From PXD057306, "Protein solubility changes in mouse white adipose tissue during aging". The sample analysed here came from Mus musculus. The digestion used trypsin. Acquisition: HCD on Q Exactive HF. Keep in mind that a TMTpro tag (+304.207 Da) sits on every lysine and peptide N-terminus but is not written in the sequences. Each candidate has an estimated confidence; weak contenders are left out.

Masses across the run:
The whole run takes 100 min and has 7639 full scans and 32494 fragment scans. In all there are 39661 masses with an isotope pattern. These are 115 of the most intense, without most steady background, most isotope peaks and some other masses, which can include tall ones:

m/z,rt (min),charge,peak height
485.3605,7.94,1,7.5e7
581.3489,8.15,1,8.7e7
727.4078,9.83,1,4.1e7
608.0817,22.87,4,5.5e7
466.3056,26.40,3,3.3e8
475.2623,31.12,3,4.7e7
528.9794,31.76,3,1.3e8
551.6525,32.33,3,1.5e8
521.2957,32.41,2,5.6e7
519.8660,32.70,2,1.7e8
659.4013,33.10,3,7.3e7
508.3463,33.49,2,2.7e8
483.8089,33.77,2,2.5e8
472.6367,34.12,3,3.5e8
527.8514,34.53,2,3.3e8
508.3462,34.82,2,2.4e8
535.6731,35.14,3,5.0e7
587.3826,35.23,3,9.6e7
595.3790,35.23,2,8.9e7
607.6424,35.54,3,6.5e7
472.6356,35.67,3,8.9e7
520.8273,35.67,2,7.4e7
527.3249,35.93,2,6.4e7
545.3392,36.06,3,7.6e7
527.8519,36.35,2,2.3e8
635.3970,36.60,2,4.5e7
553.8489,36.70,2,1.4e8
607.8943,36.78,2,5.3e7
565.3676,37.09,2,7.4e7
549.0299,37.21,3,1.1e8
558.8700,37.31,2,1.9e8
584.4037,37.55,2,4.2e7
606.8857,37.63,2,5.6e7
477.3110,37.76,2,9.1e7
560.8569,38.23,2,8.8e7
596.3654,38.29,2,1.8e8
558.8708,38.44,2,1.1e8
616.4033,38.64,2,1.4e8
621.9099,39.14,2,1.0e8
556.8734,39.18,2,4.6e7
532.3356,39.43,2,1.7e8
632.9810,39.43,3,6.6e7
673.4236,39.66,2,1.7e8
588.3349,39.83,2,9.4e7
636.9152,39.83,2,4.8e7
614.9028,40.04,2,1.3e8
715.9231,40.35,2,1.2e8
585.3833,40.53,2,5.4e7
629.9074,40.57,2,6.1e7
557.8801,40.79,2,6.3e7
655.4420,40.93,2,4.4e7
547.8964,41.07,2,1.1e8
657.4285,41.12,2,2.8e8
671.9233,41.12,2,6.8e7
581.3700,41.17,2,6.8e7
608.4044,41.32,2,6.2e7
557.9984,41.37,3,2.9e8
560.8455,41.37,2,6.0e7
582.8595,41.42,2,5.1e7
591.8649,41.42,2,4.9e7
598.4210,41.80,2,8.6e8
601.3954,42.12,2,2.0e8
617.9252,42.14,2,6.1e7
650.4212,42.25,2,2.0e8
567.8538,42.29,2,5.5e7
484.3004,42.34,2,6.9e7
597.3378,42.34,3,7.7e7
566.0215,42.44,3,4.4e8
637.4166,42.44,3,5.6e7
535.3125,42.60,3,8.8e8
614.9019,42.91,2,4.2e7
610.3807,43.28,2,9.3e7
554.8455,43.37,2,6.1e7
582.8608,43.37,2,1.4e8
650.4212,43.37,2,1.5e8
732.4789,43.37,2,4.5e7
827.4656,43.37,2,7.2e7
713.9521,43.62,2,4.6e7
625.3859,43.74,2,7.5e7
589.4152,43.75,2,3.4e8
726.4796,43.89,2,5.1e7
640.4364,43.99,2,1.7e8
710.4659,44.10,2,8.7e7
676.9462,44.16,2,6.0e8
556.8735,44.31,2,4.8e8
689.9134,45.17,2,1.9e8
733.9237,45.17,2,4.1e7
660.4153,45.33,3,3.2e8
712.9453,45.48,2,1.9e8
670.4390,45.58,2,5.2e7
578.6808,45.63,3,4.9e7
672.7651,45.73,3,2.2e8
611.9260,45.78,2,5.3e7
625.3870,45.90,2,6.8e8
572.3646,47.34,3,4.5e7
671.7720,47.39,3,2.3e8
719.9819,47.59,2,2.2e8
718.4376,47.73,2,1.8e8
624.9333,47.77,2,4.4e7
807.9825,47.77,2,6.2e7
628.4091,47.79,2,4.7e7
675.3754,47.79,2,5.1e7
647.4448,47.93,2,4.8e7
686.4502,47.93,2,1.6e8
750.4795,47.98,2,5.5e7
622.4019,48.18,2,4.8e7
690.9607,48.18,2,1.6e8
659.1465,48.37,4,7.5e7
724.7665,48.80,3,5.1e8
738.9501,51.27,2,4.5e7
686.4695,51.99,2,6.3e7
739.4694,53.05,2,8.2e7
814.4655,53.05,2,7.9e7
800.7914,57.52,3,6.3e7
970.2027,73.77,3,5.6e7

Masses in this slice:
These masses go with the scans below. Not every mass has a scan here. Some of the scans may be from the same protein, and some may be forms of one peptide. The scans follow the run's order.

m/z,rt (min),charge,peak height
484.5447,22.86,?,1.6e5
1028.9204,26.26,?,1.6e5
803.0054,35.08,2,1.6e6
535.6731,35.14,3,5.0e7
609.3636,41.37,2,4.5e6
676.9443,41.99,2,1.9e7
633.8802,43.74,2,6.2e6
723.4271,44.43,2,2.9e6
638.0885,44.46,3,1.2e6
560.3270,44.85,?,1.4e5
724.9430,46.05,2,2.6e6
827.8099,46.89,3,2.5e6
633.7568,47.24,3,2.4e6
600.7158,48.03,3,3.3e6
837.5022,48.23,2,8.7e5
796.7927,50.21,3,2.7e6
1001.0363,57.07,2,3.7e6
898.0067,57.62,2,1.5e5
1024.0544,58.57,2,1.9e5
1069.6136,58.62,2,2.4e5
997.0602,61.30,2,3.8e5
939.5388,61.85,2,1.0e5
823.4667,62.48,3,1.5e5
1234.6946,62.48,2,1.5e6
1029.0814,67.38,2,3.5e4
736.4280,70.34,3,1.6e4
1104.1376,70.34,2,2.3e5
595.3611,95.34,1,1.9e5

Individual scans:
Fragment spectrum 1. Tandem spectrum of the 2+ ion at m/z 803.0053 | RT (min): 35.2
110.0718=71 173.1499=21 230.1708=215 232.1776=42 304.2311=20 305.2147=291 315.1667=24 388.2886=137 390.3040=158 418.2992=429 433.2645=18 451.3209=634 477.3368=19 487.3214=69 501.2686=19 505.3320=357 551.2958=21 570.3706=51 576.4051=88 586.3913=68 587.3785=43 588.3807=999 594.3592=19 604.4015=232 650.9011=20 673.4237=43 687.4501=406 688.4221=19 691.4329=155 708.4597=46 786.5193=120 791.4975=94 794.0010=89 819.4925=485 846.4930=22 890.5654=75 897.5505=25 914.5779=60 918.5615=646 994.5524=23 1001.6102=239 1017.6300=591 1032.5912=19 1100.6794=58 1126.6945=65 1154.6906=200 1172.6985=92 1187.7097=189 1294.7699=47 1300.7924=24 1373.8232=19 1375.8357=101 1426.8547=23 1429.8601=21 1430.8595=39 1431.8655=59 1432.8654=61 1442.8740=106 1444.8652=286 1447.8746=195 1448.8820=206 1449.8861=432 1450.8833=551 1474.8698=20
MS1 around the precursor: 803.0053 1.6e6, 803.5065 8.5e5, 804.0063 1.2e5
Fragment assignments: 110.0718 imm. H; 305.2147 whole tag; 315.1667 VSQ internal; 390.3040 a(1); 418.2992 b(1); 451.3209 y(1); 477.3368 a(2); 487.3214 b(2)-H2O; 505.3320 b(2); 570.3706 y(2)-H2O; 576.4051 a(3); 586.3913 b(3)-H2O; 588.3807 y(2); 594.3592 y(8)^2; 604.4015 b(3); 673.4237 b(4)-H2O; 687.4501 y(3); 691.4329 b(4); 786.5193 y(4); 791.4975 a(5); 794.0010 parent-H2O^2; 819.4925 b(5); 890.5654 a(6); 897.5505 y(5)-NH3; 914.5779 y(5); 918.5615 b(6); 1001.6102 y(6); 1017.6300 b(7); 1100.6794 y(7); 1126.6945 a(8); 1154.6906 b(8); 1187.7097 y(8)
Leading candidate: LSVSQVVHK
ID confidence: very strong
Protein: Serine protease inhibitor A3K (Serpina3k, P07759) (or a close relative)

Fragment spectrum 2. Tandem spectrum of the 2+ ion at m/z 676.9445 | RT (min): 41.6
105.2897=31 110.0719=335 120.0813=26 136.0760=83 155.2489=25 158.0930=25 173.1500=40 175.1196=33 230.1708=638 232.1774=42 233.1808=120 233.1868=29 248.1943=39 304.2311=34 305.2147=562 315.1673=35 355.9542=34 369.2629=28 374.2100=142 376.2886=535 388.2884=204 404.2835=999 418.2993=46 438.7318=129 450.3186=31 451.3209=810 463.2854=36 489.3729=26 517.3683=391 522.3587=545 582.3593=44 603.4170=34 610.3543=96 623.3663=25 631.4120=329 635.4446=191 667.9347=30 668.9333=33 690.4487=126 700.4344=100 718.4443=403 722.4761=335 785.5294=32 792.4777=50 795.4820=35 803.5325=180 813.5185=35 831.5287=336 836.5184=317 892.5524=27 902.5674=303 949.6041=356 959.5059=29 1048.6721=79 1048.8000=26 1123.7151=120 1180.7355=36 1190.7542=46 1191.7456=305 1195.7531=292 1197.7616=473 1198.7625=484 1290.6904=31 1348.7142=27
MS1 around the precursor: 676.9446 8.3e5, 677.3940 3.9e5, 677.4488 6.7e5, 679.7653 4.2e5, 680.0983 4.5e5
Fragment assignments: 305.2147 whole tag; 315.1673 LNS internal; 376.2886 a(1); 404.2835 b(1); 451.3209 y(1); 489.3729 a(2); 517.3683 b(2); 522.3587 y(2); 603.4170 a(3); 631.4120 b(3); 635.4446 y(3); 667.9347 parent-H2O^2; 690.4487 a(4); 700.4344 b(4)-H2O; 718.4443 b(4); 722.4761 y(4); 803.5325 a(5); 813.5185 b(5)-H2O; 831.5287 b(5); 836.5184 y(5); 902.5674 b(6); 949.6041 y(6)
Leading candidate: VLNSLAK
ID confidence: very strong
Protein: Hormone-sensitive lipase (Lipe, P54310)

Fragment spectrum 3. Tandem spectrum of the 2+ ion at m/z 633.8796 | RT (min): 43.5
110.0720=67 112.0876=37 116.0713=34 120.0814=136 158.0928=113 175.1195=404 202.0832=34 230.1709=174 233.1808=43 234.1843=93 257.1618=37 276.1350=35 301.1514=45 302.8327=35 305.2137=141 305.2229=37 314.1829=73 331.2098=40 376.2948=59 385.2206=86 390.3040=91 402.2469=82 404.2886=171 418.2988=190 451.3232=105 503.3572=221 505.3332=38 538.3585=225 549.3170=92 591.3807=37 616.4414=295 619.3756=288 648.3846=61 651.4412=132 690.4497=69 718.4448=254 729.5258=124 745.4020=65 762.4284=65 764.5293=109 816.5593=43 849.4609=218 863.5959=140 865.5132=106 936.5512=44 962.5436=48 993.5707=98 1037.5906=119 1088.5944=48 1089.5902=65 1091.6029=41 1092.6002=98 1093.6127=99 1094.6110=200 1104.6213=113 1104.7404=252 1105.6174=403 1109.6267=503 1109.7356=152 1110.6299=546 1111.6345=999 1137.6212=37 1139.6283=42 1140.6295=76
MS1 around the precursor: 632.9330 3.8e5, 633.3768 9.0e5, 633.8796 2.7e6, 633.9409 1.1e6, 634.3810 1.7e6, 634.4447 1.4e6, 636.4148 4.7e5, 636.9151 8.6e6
Fragment assignments: 112.0876 imm. R-NH3; 120.0814 imm. F; 158.0928 y(1)-NH3; 175.1195 y(1); 257.1618 y(2)-NH3; 276.1350 FAG internal; 301.1514 SNV internal; 305.2137 whole tag; 314.1829 y(3)-NH3; 331.2098 y(3); 385.2206 y(4)-NH3; 390.3040 a(1); 402.2469 y(4); 418.2988 b(1); 505.3332 b(2); 549.3170 y(5); 591.3807 a(3); 619.3756 b(3); 648.3846 y(6); 690.4497 a(4); 718.4448 b(4); 745.4020 y(7)-NH3; 762.4284 y(7); 849.4609 y(8); 865.5132 b(5); 936.5512 b(6); 993.5707 b(7)
Leading candidate: LSNVFAGVR
ID confidence: very strong
Protein: Hormone-sensitive lipase (Lipe, P54310)

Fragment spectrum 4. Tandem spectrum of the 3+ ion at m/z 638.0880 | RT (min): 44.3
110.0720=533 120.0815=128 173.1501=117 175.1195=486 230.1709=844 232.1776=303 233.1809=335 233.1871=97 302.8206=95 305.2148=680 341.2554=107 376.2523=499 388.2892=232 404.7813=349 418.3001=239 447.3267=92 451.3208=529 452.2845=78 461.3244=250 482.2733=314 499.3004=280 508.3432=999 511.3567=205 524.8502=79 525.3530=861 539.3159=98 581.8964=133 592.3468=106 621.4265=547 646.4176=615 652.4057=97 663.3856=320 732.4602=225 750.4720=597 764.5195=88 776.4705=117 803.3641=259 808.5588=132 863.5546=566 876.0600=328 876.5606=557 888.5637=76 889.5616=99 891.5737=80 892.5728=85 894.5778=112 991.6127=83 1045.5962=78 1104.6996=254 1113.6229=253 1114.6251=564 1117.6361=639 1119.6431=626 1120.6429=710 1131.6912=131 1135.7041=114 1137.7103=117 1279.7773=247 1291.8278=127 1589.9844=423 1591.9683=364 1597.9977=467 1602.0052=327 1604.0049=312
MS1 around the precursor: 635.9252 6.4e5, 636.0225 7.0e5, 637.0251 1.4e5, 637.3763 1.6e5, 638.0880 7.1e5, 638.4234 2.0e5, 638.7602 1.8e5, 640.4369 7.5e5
Fragment assignments: 305.2148 whole tag; 376.2523 b(1); 404.7813 b(2)^2; 451.3208 y(1); 461.3244 b(3)^2; 508.3432 y(2); 525.3530 b(4)^2; 581.8964 b(5)^2; 621.4265 y(3); 646.4176 b(6)^2; 732.4602 y(4)-H2O; 750.4720 y(4); 808.5588 b(2); 863.5546 y(5); 991.6127 y(6); 1104.6996 y(7); 1291.8278 b(6)
Leading candidate: AKLQIELGK
ID confidence: very strong
Protein: Lamin-B1 (Lmnb1, P14733)

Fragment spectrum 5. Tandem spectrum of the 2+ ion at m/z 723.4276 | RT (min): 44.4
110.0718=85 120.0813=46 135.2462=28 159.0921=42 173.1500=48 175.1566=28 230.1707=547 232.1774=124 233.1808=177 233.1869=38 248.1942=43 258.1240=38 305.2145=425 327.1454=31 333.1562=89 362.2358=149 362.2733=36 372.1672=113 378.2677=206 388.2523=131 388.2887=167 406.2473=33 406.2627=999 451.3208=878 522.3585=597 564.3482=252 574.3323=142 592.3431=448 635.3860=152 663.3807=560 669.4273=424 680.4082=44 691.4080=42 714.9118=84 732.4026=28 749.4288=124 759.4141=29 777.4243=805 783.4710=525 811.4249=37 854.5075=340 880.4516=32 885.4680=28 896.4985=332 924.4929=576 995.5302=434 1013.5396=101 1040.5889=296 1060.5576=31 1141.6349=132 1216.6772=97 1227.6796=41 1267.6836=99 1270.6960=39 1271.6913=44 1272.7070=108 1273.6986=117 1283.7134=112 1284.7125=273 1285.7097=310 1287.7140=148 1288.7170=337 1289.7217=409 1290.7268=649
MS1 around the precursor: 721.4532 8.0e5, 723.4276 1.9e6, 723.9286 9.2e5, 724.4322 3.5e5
Fragment assignments: 120.0813 imm. F; 159.0921 imm. W; 258.1240 WA internal; 305.2145 whole tag; 333.1562 ANF internal; 372.1672 WAN internal; 378.2677 a(1); 406.2627 b(1); 451.3208 y(1); 522.3585 y(2); 564.3482 a(2); 574.3323 b(2)-H2O; 592.3431 b(2); 635.3860 a(3); 663.3807 b(3); 669.4273 y(3); 714.9118 parent-NH3^2; 749.4288 a(4); 759.4141 b(4)-H2O; 777.4243 b(4); 783.4710 y(4); 854.5075 y(5); 896.4985 a(5); 924.4929 b(5); 995.5302 b(6); 1040.5889 y(6)
Leading candidate: TWANFAK
ID confidence: very strong
Protein: Cholinesterase (Bche, Q03311)

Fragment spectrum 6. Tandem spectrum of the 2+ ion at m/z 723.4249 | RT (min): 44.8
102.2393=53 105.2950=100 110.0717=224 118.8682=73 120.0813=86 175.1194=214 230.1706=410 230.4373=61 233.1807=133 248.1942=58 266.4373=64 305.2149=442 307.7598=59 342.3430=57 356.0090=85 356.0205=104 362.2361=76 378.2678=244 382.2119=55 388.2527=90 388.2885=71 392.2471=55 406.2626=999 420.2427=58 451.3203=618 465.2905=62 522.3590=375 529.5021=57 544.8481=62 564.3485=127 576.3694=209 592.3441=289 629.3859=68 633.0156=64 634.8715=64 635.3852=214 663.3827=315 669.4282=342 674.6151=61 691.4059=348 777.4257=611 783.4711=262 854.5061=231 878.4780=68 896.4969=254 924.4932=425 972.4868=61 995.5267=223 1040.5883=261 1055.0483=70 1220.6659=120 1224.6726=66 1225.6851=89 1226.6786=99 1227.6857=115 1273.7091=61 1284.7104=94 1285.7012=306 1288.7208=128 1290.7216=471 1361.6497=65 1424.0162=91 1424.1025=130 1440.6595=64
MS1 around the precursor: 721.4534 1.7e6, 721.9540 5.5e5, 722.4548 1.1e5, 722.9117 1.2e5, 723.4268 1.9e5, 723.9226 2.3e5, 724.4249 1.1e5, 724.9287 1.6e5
The same precursor as scan 5 and at about the same time. Recurring here: that scan's b(5), b(6), y(1), y(2), y(3), y(4), y(5) and y(6).
Fragment assignments: 120.0813 imm. F; 305.2149 whole tag; 378.2678 a(1); 406.2626 b(1); 451.3203 y(1); 522.3590 y(2); 564.3485 a(2); 592.3441 b(2); 635.3852 a(3); 663.3827 b(3); 669.4282 y(3); 777.4257 b(4); 783.4711 y(4); 854.5061 y(5); 896.4969 a(5); 924.4932 b(5); 995.5267 b(6); 1040.5883 y(6)
Leading candidate: TWANFAK
ID confidence: very strong
Protein: Cholinesterase (Bche, Q03311)

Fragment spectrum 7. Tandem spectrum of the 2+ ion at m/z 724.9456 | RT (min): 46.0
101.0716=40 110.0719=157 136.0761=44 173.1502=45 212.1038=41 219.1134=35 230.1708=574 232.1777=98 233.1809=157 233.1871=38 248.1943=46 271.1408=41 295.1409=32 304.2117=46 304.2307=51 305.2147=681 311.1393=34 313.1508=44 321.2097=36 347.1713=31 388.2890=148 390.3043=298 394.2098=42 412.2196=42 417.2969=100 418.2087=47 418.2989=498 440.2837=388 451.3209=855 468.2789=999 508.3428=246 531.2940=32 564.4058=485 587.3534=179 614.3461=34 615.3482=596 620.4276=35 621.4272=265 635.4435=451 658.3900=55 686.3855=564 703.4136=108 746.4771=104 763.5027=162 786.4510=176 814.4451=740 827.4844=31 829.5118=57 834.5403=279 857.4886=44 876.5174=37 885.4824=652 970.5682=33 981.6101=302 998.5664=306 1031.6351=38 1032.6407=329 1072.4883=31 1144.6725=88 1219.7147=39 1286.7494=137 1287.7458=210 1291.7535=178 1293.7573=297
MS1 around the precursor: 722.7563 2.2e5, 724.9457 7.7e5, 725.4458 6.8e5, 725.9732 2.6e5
Fragment assignments: 101.0716 imm. Q; 136.0761 imm. Y; 219.1134 FA internal; 271.1408 AQA internal; 305.2147 whole tag; 347.1713 FAQ internal; 418.2087 FAQA internal; 440.2837 a(1); 451.3209 y(1); 468.2789 b(1); 564.4058 y(2); 587.3534 a(2); 615.3482 b(2); 635.4435 y(3); 658.3900 a(3); 686.3855 b(3); 746.4771 y(4)-NH3; 763.5027 y(4); 786.4510 a(4); 814.4451 b(4); 834.5403 y(5); 857.4886 a(5); 885.4824 b(5); 970.5682 a(6); 981.6101 y(6); 998.5664 b(6)
Leading candidate: YFAQALK
ID confidence: very strong
Protein: ER membrane protein complex subunit 2 (Emc2, Q9CRD2)

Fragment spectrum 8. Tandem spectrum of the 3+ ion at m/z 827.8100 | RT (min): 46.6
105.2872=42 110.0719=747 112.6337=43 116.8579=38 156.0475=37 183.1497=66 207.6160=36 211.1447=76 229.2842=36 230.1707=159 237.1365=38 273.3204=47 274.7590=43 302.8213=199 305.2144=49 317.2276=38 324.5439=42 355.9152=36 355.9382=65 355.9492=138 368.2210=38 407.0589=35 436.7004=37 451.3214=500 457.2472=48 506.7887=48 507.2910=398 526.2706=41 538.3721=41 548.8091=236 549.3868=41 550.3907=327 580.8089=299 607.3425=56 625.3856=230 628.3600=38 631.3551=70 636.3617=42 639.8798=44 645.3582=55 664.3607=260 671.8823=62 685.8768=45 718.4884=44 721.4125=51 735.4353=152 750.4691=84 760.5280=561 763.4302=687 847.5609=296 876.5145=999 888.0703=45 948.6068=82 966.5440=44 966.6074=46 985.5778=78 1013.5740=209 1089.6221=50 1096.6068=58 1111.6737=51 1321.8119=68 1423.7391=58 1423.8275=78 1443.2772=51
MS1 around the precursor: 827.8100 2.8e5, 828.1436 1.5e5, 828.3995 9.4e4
Fragment assignments: 110.0719 imm. H; 183.1497 PL-CO internal; 211.1447 PL internal; 305.2144 whole tag; 451.3214 y(1); 507.2910 b(7)^2; 550.3907 y(2); 580.8089 b(8)^2; 607.3425 b(3); 636.3617 a(4); 664.3607 b(4); 685.8768 b(10)^2; 735.4353 a(5); 760.5280 y(4); 763.4302 b(5); 847.5609 y(5); 876.5145 b(6); 948.6068 y(6); 985.5778 a(7); 1013.5740 b(7); 1096.6068 b(8)-CH4SO; 1111.6737 y(7); 1321.8119 y(9)
Leading candidate: SSQGVLHM[+15.9949]PLYTSPIVK
ID confidence: very strong
Protein: Hormone-sensitive lipase (Lipe, P54310)

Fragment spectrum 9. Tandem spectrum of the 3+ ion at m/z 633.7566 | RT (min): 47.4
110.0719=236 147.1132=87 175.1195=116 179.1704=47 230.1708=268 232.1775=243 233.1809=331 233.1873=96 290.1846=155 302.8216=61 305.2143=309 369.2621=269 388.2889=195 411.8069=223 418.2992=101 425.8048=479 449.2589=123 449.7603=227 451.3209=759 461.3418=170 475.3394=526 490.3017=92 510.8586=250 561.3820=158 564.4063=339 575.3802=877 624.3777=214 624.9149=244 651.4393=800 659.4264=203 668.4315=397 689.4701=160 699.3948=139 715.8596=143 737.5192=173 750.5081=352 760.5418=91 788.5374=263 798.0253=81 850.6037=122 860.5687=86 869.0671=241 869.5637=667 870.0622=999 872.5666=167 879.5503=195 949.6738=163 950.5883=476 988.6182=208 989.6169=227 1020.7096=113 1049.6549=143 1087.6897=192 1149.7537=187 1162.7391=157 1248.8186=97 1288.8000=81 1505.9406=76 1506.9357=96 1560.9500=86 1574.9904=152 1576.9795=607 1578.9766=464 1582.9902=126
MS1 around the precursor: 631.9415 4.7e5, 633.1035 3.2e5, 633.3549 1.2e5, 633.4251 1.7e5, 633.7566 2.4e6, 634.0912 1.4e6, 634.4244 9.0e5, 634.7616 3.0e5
Fragment assignments: 305.2143 whole tag; 369.2621 b(1)^2; 425.8048 b(2)^2; 451.3209 y(1); 475.3394 b(3)^2; 510.8586 b(4)^2; 564.4063 y(2); 575.3802 b(5)^2; 624.9149 b(6)^2; 651.4393 y(3); 659.4264 b(7)-H2O^2; 668.4315 b(7)^2; 737.5192 b(1); 750.5081 y(4); 850.6037 b(2); 879.5503 y(5); 949.6738 b(3); 950.5883 y(6); 1020.7096 b(4); 1049.6549 y(7); 1149.7537 b(5); 1162.7391 y(8); 1248.8186 b(6)
Leading candidate: KLVAEVSLK
ID confidence: very strong
Protein: Protein-glutamine gamma-glutamyltransferase 2 (Tgm2, P21981)

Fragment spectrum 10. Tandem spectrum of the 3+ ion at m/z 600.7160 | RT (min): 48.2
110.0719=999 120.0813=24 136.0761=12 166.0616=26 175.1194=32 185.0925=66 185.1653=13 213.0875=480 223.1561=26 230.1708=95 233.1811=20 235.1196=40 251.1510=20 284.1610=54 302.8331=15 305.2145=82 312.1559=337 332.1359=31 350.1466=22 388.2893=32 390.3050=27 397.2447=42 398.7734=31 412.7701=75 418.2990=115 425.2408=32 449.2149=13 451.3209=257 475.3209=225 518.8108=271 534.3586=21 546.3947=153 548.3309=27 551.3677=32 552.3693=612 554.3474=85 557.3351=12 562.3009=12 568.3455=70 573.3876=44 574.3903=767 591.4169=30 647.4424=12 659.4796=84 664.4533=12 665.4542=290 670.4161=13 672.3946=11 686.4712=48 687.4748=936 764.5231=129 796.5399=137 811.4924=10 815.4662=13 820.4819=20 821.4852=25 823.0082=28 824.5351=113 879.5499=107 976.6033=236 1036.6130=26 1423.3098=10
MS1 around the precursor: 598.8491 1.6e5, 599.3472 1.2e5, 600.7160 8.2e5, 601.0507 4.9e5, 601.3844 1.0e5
Fragment assignments: 110.0719 imm. H; 185.0925 PD-CO internal; 213.0875 PD internal; 223.1561 LH-CO internal; 235.1196 HP internal; 251.1510 LH internal; 305.2145 whole tag; 312.1559 PDV internal; 350.1466 HPD internal; 390.3050 a(1); 412.7701 b(5)^2; 418.2990 b(1); 425.2408 PDVI internal; 449.2149 HPDV internal; 451.3209 y(1); 475.3209 b(2); 518.8108 b(7)^2; 534.3586 y(2)-H2O; 546.3947 a(3); 548.3309 y(7)-H2O^2; 552.3693 y(2); 557.3351 y(7)^2; 568.3455 b(8)^2; 574.3903 b(3); 647.4424 y(3)-H2O; 659.4796 a(4); 665.4542 y(3); 687.4748 b(4); 764.5231 y(4); 796.5399 a(5); 824.5351 b(5); 879.5499 y(5); 976.6033 y(6); 1036.6130 b(7)
Leading candidate: LGVLHPDVITK
ID confidence: very strong
Protein: Phenylalanine--tRNA ligase beta subunit (Farsb, Q9WUA2)

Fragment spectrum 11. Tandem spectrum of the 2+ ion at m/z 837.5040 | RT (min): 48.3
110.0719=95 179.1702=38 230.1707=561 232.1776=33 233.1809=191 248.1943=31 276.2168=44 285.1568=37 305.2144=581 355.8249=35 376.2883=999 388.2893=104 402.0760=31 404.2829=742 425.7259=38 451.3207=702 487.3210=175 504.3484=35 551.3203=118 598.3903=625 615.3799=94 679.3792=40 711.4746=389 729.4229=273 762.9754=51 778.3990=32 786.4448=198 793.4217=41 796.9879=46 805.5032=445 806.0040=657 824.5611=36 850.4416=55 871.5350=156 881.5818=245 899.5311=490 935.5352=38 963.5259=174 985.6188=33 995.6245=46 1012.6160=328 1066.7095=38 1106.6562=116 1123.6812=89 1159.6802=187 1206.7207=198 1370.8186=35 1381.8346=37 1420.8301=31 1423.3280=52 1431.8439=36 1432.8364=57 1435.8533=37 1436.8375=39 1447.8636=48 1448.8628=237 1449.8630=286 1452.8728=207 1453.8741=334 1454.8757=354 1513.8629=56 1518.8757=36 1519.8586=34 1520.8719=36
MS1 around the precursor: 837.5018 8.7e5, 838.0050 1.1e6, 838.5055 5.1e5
Fragment assignments: 285.1568 NGL internal; 305.2144 whole tag; 376.2883 a(1); 404.2829 b(1); 451.3207 y(1); 487.3210 b(2)-CH4SO; 551.3203 b(2); 598.3903 y(2); 615.3799 b(3)-CH4SO; 679.3792 b(3); 711.4746 y(3); 729.4229 b(4)-CH4SO; 786.4448 b(5)-CH4SO; 793.4217 b(4); 805.5032 parent-CH4SO^2; 806.0040 parent-CH4SO^2+i; 824.5611 y(4); 850.4416 b(5); 881.5818 y(5); 899.5311 b(6)-CH4SO; 935.5352 a(6); 963.5259 b(6); 995.6245 y(6); 1012.6160 b(7)-CH4SO; 1106.6562 y(7)-NH3; 1123.6812 y(7); 1159.6802 b(8)-CH4SO; 1206.7207 y(8)-CH4SO
Leading candidate: VM[+15.9949]QNGLLFK
ID confidence: very strong
Protein: Glycerol-3-phosphate dehydrogenase 1-like protein (Gpd1l, Q3ULJ0)

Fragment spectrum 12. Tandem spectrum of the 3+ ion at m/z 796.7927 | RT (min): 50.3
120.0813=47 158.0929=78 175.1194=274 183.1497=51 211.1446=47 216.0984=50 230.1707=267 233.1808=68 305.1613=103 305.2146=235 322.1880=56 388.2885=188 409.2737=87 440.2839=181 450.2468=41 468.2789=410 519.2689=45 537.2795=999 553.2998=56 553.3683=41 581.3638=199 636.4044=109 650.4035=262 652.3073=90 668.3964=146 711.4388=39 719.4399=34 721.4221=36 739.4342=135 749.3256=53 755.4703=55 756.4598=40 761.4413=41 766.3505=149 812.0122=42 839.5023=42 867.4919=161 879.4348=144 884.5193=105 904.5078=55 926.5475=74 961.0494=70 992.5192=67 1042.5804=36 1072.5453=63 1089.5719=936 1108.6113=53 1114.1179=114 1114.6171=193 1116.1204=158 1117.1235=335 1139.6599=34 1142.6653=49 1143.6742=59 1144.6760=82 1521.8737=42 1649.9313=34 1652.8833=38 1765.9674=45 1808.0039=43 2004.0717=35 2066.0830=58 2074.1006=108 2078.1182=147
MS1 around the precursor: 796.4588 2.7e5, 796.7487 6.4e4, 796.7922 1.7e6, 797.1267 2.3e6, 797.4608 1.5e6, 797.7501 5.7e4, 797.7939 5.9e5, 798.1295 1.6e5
Fragment assignments: 120.0813 imm. F; 158.0929 y(1)-NH3; 175.1194 y(1); 183.1497 PL-CO internal; 211.1446 PL internal; 216.0984 SQ internal; 305.1613 y(2)-NH3; 305.2146 whole tag; 322.1880 y(2); 440.2839 a(1); 450.2468 y(3); 468.2789 b(1); 519.2689 y(4)-H2O; 537.2795 y(4); 553.2998 PLLND internal; 553.3683 a(2); 581.3638 b(2); 650.4035 b(6)^2; 652.3073 y(5); 668.3964 b(3); 711.4388 a(4); 719.4399 SAQK internal; 721.4221 b(4)-H2O; 739.4342 b(4); 749.3256 y(6)-NH3; 755.4703 b(8)^2; 761.4413 y(10)^2; 766.3505 y(6); 812.0122 b(9)^2; 839.5023 a(5); 867.4919 b(5); 879.4348 y(7); 904.5078 y(13)^2; 926.5475 b(11)^2; 961.0494 y(14)^2; 992.5192 y(8); 1072.5453 y(9)-NH3; 1089.5719 y(9); 1521.8737 y(10); 1649.9313 y(11); 1808.0039 y(13)
Leading candidate: YLSAQKPLLNDSQFR
ID confidence: very strong
Protein: Carnitine O-palmitoyltransferase 2, mitochondrial (Cpt2, P52825)

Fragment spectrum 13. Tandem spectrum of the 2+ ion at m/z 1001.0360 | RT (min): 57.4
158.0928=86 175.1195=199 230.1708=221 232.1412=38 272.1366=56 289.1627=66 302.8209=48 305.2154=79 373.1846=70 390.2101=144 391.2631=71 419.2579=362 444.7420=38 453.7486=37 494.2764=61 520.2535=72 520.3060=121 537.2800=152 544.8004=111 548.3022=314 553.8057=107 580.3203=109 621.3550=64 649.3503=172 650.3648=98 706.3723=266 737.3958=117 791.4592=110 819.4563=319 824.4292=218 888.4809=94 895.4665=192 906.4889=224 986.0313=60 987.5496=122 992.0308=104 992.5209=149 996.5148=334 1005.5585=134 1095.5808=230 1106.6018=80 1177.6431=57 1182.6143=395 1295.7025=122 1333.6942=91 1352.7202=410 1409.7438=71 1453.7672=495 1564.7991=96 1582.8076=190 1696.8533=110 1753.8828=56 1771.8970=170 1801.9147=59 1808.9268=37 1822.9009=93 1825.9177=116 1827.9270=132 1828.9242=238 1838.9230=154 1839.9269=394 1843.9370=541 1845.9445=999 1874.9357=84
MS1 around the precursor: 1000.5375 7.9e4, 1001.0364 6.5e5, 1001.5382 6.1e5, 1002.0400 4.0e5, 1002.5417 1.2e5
Fragment assignments: 158.0928 y(1)-NH3; 175.1195 y(1); 232.1412 y(2); 272.1366 y(3)-NH3; 289.1627 y(3); 305.2154 whole tag; 373.1846 y(4)-NH3; 390.2101 y(4); 391.2631 a(1); 419.2579 b(1); 520.2535 y(5)-NH3; 520.3060 a(2); 537.2800 y(5); 548.3022 b(2); 621.3550 a(3); 649.3503 b(3); 650.3648 y(6); 706.3723 b(4); 737.3958 y(7); 791.4592 a(5); 819.4563 b(5); 824.4292 y(8); 888.4809 b(6)-H2O; 895.4665 y(9); 906.4889 b(6); 987.5496 b(7)-H2O; 992.0308 parent-H2O^2; 992.5209 parent-NH3^2; 996.5148 y(10); 1005.5585 b(7); 1095.5808 y(11); 1106.6018 b(8); 1177.6431 b(9); 1182.6143 y(12); 1295.7025 y(13); 1333.6942 b(11)-H2O; 1352.7202 y(14); 1453.7672 y(15); 1564.7991 y(16)-H2O; 1582.8076 y(16); 1808.9268 b(16)-H2O
Leading candidate: NETGLSVTASSLFTGGR
ID confidence: very strong
Protein: Hormone-sensitive lipase (Lipe, P54310)

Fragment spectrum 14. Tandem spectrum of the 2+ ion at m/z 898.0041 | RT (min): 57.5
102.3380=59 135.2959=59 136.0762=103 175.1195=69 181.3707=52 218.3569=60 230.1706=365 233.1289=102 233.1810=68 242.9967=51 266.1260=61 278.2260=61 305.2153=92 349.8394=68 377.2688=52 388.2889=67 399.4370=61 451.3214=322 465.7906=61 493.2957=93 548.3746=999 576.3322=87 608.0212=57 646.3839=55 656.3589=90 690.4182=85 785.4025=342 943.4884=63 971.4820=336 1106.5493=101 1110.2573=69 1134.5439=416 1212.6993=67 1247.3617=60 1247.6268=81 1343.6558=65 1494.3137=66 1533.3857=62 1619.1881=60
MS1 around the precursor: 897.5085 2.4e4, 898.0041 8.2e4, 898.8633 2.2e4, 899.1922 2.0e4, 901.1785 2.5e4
Fragment assignments: 136.0762 imm. Y; 305.2153 whole tag; 451.3214 y(1); 493.2957 b(2); 548.3746 y(2); 656.3589 b(3); 785.4025 b(4); 943.4884 a(5); 971.4820 b(5); 1106.5493 a(6); 1134.5439 b(6); 1247.6268 b(7)
Leading candidate: TSYEWYIPK
ID confidence: very strong
Protein: Trafficking protein particle complex subunit 11 (Trappc11, B2RXC1)

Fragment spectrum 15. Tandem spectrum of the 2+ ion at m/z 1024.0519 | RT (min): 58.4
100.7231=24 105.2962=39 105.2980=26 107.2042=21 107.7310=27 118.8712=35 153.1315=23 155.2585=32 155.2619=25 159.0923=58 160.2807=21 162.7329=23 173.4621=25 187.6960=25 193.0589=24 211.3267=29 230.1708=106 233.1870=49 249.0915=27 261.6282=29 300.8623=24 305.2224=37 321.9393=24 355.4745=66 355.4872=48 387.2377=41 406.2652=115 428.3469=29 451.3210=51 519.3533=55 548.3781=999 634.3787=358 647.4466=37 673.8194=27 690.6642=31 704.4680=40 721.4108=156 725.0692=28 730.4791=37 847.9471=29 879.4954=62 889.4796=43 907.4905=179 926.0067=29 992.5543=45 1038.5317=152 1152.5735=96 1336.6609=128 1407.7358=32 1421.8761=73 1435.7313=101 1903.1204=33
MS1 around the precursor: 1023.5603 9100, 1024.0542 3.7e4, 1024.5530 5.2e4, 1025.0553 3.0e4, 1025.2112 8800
Fragment assignments: 159.0923 imm. W; 249.0915 TM[+15.9949] internal; 406.2652 b(1); 451.3210 y(1); 519.3533 b(2); 548.3781 y(2); 634.3787 b(3); 647.4466 y(3); 721.4108 b(4); 730.4791 y(4)-CH4SO; 879.4954 a(5); 889.4796 b(5)-H2O; 907.4905 b(5); 992.5543 y(6)-NH3; 1038.5317 b(6); 1152.5735 b(7); 1336.6609 b(9)-CH4SO; 1435.7313 b(10)-CH4SO
Leading candidate: TIDSWMNTM[+15.9949]VPK
ID confidence: very strong
Protein: Glia-derived nexin (Serpine2, Q07235)

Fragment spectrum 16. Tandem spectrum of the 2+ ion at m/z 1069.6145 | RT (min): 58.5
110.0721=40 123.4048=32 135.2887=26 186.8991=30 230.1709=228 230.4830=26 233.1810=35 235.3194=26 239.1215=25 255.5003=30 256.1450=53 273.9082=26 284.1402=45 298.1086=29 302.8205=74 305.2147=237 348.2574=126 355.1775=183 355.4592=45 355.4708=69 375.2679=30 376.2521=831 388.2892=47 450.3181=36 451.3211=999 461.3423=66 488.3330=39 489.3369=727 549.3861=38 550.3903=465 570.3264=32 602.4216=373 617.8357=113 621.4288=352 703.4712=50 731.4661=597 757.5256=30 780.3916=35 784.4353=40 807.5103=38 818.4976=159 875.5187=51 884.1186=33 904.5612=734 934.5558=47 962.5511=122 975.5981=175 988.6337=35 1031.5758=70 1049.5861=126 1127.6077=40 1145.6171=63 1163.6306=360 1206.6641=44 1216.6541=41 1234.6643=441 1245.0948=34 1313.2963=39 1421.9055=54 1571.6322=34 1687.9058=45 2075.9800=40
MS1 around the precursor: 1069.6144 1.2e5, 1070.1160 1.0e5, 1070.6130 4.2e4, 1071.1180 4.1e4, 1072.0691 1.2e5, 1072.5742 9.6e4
Fragment assignments: 256.1450 PW-CO internal; 284.1402 PW internal; 305.2147 whole tag; 348.2574 a(1); 355.1775 APW internal; 376.2521 b(1); 451.3211 y(1); 461.3423 a(2); 489.3369 b(2); 550.3903 y(2); 602.4216 b(3); 621.4288 y(3); 703.4712 a(4); 731.4661 b(4); 807.5103 y(4); 818.4976 b(5); 875.5187 b(6); 904.5612 y(5); 934.5558 a(7); 962.5511 b(7); 975.5981 y(6); 1031.5758 b(8)-H2O; 1049.5861 b(8); 1145.6171 b(9)-H2O; 1163.6306 b(9); 1206.6641 a(10); 1216.6541 b(10)-H2O; 1234.6643 b(10); 1687.9058 b(14)
Leading candidate: AILESGSSNAPWAVK
ID confidence: very strong
Protein: Cholinesterase (Bche, Q03311)

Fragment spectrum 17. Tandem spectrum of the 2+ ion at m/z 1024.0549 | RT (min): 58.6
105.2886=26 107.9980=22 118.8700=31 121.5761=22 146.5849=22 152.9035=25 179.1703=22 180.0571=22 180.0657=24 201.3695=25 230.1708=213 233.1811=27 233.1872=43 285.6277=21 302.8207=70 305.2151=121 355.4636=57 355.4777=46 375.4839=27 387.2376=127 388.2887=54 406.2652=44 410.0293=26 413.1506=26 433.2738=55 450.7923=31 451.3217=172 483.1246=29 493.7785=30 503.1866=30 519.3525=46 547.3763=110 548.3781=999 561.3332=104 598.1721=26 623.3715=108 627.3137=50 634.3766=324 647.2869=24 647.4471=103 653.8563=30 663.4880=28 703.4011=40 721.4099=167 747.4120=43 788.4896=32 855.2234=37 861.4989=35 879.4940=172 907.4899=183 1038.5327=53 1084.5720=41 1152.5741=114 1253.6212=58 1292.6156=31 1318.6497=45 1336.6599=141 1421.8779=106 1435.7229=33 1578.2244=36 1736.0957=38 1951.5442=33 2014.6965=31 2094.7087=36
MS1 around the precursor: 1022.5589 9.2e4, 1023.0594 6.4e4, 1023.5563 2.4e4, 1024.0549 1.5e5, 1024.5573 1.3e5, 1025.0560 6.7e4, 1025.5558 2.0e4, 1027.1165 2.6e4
The same precursor as scan 15 and at about the same time. Shared peaks include scan 15's b(3), b(4), b(5), b(6), b(7), y(1), y(2) and y(3).
Fragment assignments: 305.2151 whole tag; 406.2652 b(1); 451.3217 y(1); 519.3525 b(2); 548.3781 y(2); 634.3766 b(3); 647.4471 y(3); 703.4011 b(4)-H2O; 721.4099 b(4); 879.4940 a(5); 907.4899 b(5); 1038.5327 b(6); 1152.5741 b(7); 1253.6212 b(8); 1336.6599 b(9)-CH4SO; 1435.7229 b(10)-CH4SO
Leading candidate: TIDSWMNTM[+15.9949]VPK
ID confidence: very strong
Protein: Glia-derived nexin (Serpine2, Q07235)

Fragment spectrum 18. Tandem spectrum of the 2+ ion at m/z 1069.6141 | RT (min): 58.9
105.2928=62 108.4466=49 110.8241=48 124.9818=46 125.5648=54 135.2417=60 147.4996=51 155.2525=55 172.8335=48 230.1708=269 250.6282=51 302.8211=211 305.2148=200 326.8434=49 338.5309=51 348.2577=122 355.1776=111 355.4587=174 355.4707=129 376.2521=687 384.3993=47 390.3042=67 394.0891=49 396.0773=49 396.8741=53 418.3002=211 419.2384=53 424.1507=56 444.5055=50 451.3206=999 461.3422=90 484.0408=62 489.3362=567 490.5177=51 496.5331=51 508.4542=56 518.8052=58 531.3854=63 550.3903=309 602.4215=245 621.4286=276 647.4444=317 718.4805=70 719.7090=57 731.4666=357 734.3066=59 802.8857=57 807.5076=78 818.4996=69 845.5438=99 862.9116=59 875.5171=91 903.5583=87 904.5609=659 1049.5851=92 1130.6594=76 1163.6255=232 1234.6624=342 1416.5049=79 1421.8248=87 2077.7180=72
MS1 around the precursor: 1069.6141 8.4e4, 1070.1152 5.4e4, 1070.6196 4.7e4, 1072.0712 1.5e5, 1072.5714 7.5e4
The same precursor as scan 16 and at about the same time. The peaks in common include scan 16's b(8), b(9), b(10), y(1), y(2), y(3), y(4) and y(5).
Fragment assignments: 305.2148 whole tag; 348.2577 a(1); 355.1776 APW internal; 376.2521 b(1); 451.3206 y(1); 461.3422 a(2); 489.3362 b(2); 550.3903 y(2); 602.4215 b(3); 621.4286 y(3); 731.4666 b(4); 807.5076 y(4); 818.4996 b(5); 875.5171 b(6); 904.5609 y(5); 1049.5851 b(8); 1163.6255 b(9); 1234.6624 b(10)
Leading candidate: AILESGSSNAPWAVK
ID confidence: very strong
Protein: Cholinesterase (Bche, Q03311)

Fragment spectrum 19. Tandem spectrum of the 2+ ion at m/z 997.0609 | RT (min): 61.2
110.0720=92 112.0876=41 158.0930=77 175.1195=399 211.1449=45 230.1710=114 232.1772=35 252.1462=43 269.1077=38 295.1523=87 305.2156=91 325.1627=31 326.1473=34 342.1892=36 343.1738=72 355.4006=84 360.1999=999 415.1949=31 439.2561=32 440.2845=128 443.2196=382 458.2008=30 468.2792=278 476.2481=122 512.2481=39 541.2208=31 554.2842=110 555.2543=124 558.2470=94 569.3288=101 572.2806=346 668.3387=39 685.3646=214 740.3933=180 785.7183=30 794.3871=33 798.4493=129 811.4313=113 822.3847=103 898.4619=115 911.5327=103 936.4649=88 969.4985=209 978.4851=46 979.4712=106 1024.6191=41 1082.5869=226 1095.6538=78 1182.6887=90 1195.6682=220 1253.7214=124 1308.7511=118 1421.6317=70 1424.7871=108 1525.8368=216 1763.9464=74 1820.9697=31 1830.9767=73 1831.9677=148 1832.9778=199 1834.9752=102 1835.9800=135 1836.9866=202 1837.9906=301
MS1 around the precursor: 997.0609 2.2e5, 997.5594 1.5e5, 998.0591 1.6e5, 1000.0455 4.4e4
Fragment assignments: 112.0876 imm. R-NH3; 158.0930 y(1)-NH3; 175.1195 y(1); 211.1449 LP internal; 305.2156 whole tag; 342.1892 y(3)-H2O; 343.1738 y(3)-NH3; 360.1999 y(3); 439.2561 ILPD internal; 440.2845 a(1); 458.2008 y(4)-NH3; 468.2792 b(1); 555.2543 y(5)-NH3; 569.3288 b(2); 572.2806 y(5); 668.3387 y(6)-NH3; 685.3646 y(6); 740.3933 b(4); 798.4493 y(7); 811.4313 b(5); 898.4619 b(6); 911.5327 y(8); 969.4985 b(7); 1024.6191 y(9); 1082.5869 b(8); 1095.6538 y(10); 1182.6887 y(11); 1195.6682 b(9); 1253.7214 y(12); 1308.7511 b(10); 1424.7871 y(14); 1525.8368 y(15)
Leading candidate: YTGNASALLILPDQGR
ID confidence: very strong
Protein: Serine protease inhibitor A3K (Serpina3k, P07759)

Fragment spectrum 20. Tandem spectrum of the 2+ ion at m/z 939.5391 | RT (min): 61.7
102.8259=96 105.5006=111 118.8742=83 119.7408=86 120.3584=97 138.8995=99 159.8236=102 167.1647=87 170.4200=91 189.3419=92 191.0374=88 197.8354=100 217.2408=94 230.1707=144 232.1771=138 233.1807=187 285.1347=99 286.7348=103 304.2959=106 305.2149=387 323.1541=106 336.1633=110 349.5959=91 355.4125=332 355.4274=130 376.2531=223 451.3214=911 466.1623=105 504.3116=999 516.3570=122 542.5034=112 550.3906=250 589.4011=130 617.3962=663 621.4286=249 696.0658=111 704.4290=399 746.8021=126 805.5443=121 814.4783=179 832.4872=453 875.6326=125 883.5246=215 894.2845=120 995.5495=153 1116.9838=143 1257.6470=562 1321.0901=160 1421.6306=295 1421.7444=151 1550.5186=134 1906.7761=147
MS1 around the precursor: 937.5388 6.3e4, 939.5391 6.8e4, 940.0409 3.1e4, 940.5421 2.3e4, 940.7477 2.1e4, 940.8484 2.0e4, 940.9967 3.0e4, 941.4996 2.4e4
Fragment assignments: 305.2149 whole tag; 376.2531 b(1); 451.3214 y(1); 504.3116 b(2); 550.3906 y(2); 589.4011 a(3); 617.3962 b(3); 621.4286 y(3); 704.4290 b(4); 814.4783 b(5)-H2O; 832.4872 b(5); 883.5246 y(5); 995.5495 b(6); 1257.6470 b(8)
Leading candidate: AQLSQYFDAVK
ID confidence: very strong
Protein: WW domain-binding protein 11 (Wbp11, Q923D5)

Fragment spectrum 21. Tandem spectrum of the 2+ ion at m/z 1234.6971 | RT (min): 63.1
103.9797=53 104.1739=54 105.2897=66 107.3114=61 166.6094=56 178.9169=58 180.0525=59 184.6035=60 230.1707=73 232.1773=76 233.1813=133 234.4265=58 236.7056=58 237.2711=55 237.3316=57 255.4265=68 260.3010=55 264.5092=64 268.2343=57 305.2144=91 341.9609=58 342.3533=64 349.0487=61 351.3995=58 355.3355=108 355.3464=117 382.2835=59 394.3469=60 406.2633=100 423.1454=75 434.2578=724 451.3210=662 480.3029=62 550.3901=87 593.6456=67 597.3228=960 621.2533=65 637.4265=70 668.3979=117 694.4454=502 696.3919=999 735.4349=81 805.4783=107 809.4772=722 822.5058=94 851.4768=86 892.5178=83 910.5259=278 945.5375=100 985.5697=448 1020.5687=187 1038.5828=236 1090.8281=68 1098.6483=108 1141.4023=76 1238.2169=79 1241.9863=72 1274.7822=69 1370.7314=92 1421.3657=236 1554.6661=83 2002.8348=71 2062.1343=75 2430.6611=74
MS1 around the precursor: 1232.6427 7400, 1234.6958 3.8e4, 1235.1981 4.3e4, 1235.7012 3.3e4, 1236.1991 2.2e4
Fragment assignments: 305.2144 whole tag; 406.2633 a(1); 434.2578 b(1); 451.3210 y(1); 550.3901 y(2); 597.3228 b(2); 637.4265 y(3); 668.3979 a(3); 694.4454 y(4); 696.3919 b(3); 805.4783 y(5)-NH3; 809.4772 b(4); 822.5058 y(5); 892.5178 b(5)-H2O; 910.5259 b(5); 985.5697 y(6); 1020.5687 b(6)-H2O; 1038.5828 b(6); 1098.6483 y(7); 1370.7314 b(9)
Leading candidate: EYVLTQQGFIYQGSVK
ID confidence: very strong
Protein: Protein-glutamine gamma-glutamyltransferase 2 (Tgm2, P21981)

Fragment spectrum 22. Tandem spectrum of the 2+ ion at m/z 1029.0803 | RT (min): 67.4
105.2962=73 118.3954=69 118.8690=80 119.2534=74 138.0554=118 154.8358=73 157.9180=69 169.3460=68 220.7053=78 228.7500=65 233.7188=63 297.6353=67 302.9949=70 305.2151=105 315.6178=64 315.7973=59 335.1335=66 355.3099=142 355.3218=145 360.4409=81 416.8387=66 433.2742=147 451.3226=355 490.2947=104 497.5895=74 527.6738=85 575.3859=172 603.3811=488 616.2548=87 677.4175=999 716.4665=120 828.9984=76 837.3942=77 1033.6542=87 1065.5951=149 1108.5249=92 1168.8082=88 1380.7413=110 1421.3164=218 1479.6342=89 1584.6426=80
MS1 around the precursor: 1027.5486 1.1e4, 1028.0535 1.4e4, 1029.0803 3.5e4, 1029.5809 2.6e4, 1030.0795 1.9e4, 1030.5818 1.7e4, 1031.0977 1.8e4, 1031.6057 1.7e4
Fragment assignments: 305.2151 whole tag; 433.2742 b(1); 451.3226 y(1); 490.2947 b(2); 575.3859 a(3); 603.3811 b(3); 677.4175 y(3); 716.4665 b(4); 1065.5951 b(7); 1380.7413 b(10)
Leading candidate: QGILSFDLSDPEK
ID confidence: very strong
Protein: Trafficking protein particle complex subunit 11 (Trappc11, B2RXC1)

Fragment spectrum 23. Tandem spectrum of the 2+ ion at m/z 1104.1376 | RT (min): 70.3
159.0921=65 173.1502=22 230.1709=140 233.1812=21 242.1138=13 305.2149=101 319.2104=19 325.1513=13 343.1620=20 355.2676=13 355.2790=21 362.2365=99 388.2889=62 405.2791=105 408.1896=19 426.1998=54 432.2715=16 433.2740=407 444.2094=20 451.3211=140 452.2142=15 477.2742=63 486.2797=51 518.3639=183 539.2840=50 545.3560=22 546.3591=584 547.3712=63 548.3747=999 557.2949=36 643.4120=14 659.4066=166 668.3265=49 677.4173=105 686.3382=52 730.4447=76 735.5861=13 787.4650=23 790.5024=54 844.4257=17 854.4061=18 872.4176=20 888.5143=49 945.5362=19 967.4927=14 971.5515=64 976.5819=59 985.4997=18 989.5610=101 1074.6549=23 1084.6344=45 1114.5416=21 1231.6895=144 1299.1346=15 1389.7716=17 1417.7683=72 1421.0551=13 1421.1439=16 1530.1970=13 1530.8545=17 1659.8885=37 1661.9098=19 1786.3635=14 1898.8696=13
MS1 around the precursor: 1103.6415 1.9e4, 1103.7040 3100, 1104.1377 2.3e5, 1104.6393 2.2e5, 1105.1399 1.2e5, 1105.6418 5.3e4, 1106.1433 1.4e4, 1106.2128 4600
Fragment assignments: 159.0921 imm. W; 242.1138 PSG internal; 305.2149 whole tag; 343.1620 PSGT internal; 362.2365 b(1); 405.2791 a(2); 433.2740 b(2); 444.2094 PSGTT internal; 451.3211 y(1); 518.3639 a(3); 546.3591 b(3); 548.3747 y(2); 557.2949 PSGTTI internal; 643.4120 b(4); 659.4066 y(3)-H2O; 677.4173 y(3); 730.4447 b(5); 787.4650 b(6); 790.5024 y(4); 888.5143 b(7); 971.5515 b(8)-H2O; 976.5819 y(5); 989.5610 b(8); 1084.6344 b(9)-H2O; 1231.6895 b(10); 1389.7716 a(11); 1417.7683 b(11); 1530.8545 b(12); 1659.8885 b(13); 1661.9098 y(12)
Leading candidate: GALPSGTTIEWLEPK
ID confidence: very strong
Protein: Oxysterol-binding protein-related protein 11 (Osbpl11, Q8CI95)

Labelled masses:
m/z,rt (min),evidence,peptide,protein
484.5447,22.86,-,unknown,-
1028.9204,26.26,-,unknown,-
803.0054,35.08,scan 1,LSVSQVVHK,Serpina3k (or a close relative)
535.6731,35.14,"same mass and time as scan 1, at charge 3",LSVSQVVHK,Serpina3k (or a close relative)
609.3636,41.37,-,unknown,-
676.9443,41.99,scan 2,VLNSLAK,Lipe
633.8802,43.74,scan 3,LSNVFAGVR,Lipe
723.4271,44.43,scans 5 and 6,TWANFAK,Bche
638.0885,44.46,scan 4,AKLQIELGK,Lmnb1
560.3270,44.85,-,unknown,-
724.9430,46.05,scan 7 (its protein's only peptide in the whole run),YFAQALK,Emc2 (rests on one peptide)
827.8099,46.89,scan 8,SSQGVLHM[+15.9949]PLYTSPIVK,Lipe
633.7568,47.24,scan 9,KLVAEVSLK,Tgm2
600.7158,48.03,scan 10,LGVLHPDVITK,Farsb
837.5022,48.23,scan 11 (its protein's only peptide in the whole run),VM[+15.9949]QNGLLFK,Gpd1l (rests on one peptide)
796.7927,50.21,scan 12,YLSAQKPLLNDSQFR,Cpt2
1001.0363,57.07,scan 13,NETGLSVTASSLFTGGR,Lipe
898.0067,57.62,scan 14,TSYEWYIPK,Trappc11
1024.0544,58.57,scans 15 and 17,TIDSWMNTM[+15.9949]VPK,Serpine2
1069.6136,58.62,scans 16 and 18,AILESGSSNAPWAVK,Bche
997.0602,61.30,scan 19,YTGNASALLILPDQGR,Serpina3k
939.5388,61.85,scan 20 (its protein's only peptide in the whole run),AQLSQYFDAVK,Wbp11 (rests on one peptide)
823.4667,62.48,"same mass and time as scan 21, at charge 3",EYVLTQQGFIYQGSVK,Tgm2
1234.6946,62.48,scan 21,EYVLTQQGFIYQGSVK,Tgm2
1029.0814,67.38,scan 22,QGILSFDLSDPEK,Trappc11
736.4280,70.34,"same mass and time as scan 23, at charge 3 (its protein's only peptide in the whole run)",GALPSGTTIEWLEPK,Osbpl11 (rests on one peptide)
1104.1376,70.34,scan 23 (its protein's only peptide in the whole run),GALPSGTTIEWLEPK,Osbpl11 (rests on one peptide)
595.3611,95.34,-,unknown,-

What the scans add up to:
- Scans 1 and 19: 2 peptides of Serine protease inhibitor A3K (Serpina3k, P07759). These scans cover residues 267-282 and 352-360 of its 418 residues. 1 of the peptides could also come from a close relative.
- Scans 2, 3, 8 and 13: 4 peptides of Hormone-sensitive lipase (Lipe, P54310). These scans cover residues 33-41, 198-214, 317-323 and 650-666 of its 759 residues.
- Scans 5, 6, 16 and 18: 2 peptides of Cholinesterase (Bche, Q03311). These scans cover residues 249-263 and 499-505 of its 603 residues.
- Scans 9 and 21: 2 peptides of Protein-glutamine gamma-glutamyltransferase 2 (Tgm2, P21981). These scans cover residues 158-173 and 601-609 of its 686 residues.
- Scans 14 and 22: 2 peptides of Trafficking protein particle complex subunit 11 (Trappc11, B2RXC1). These scans cover residues 70-78 and 399-411 of its 1133 residues.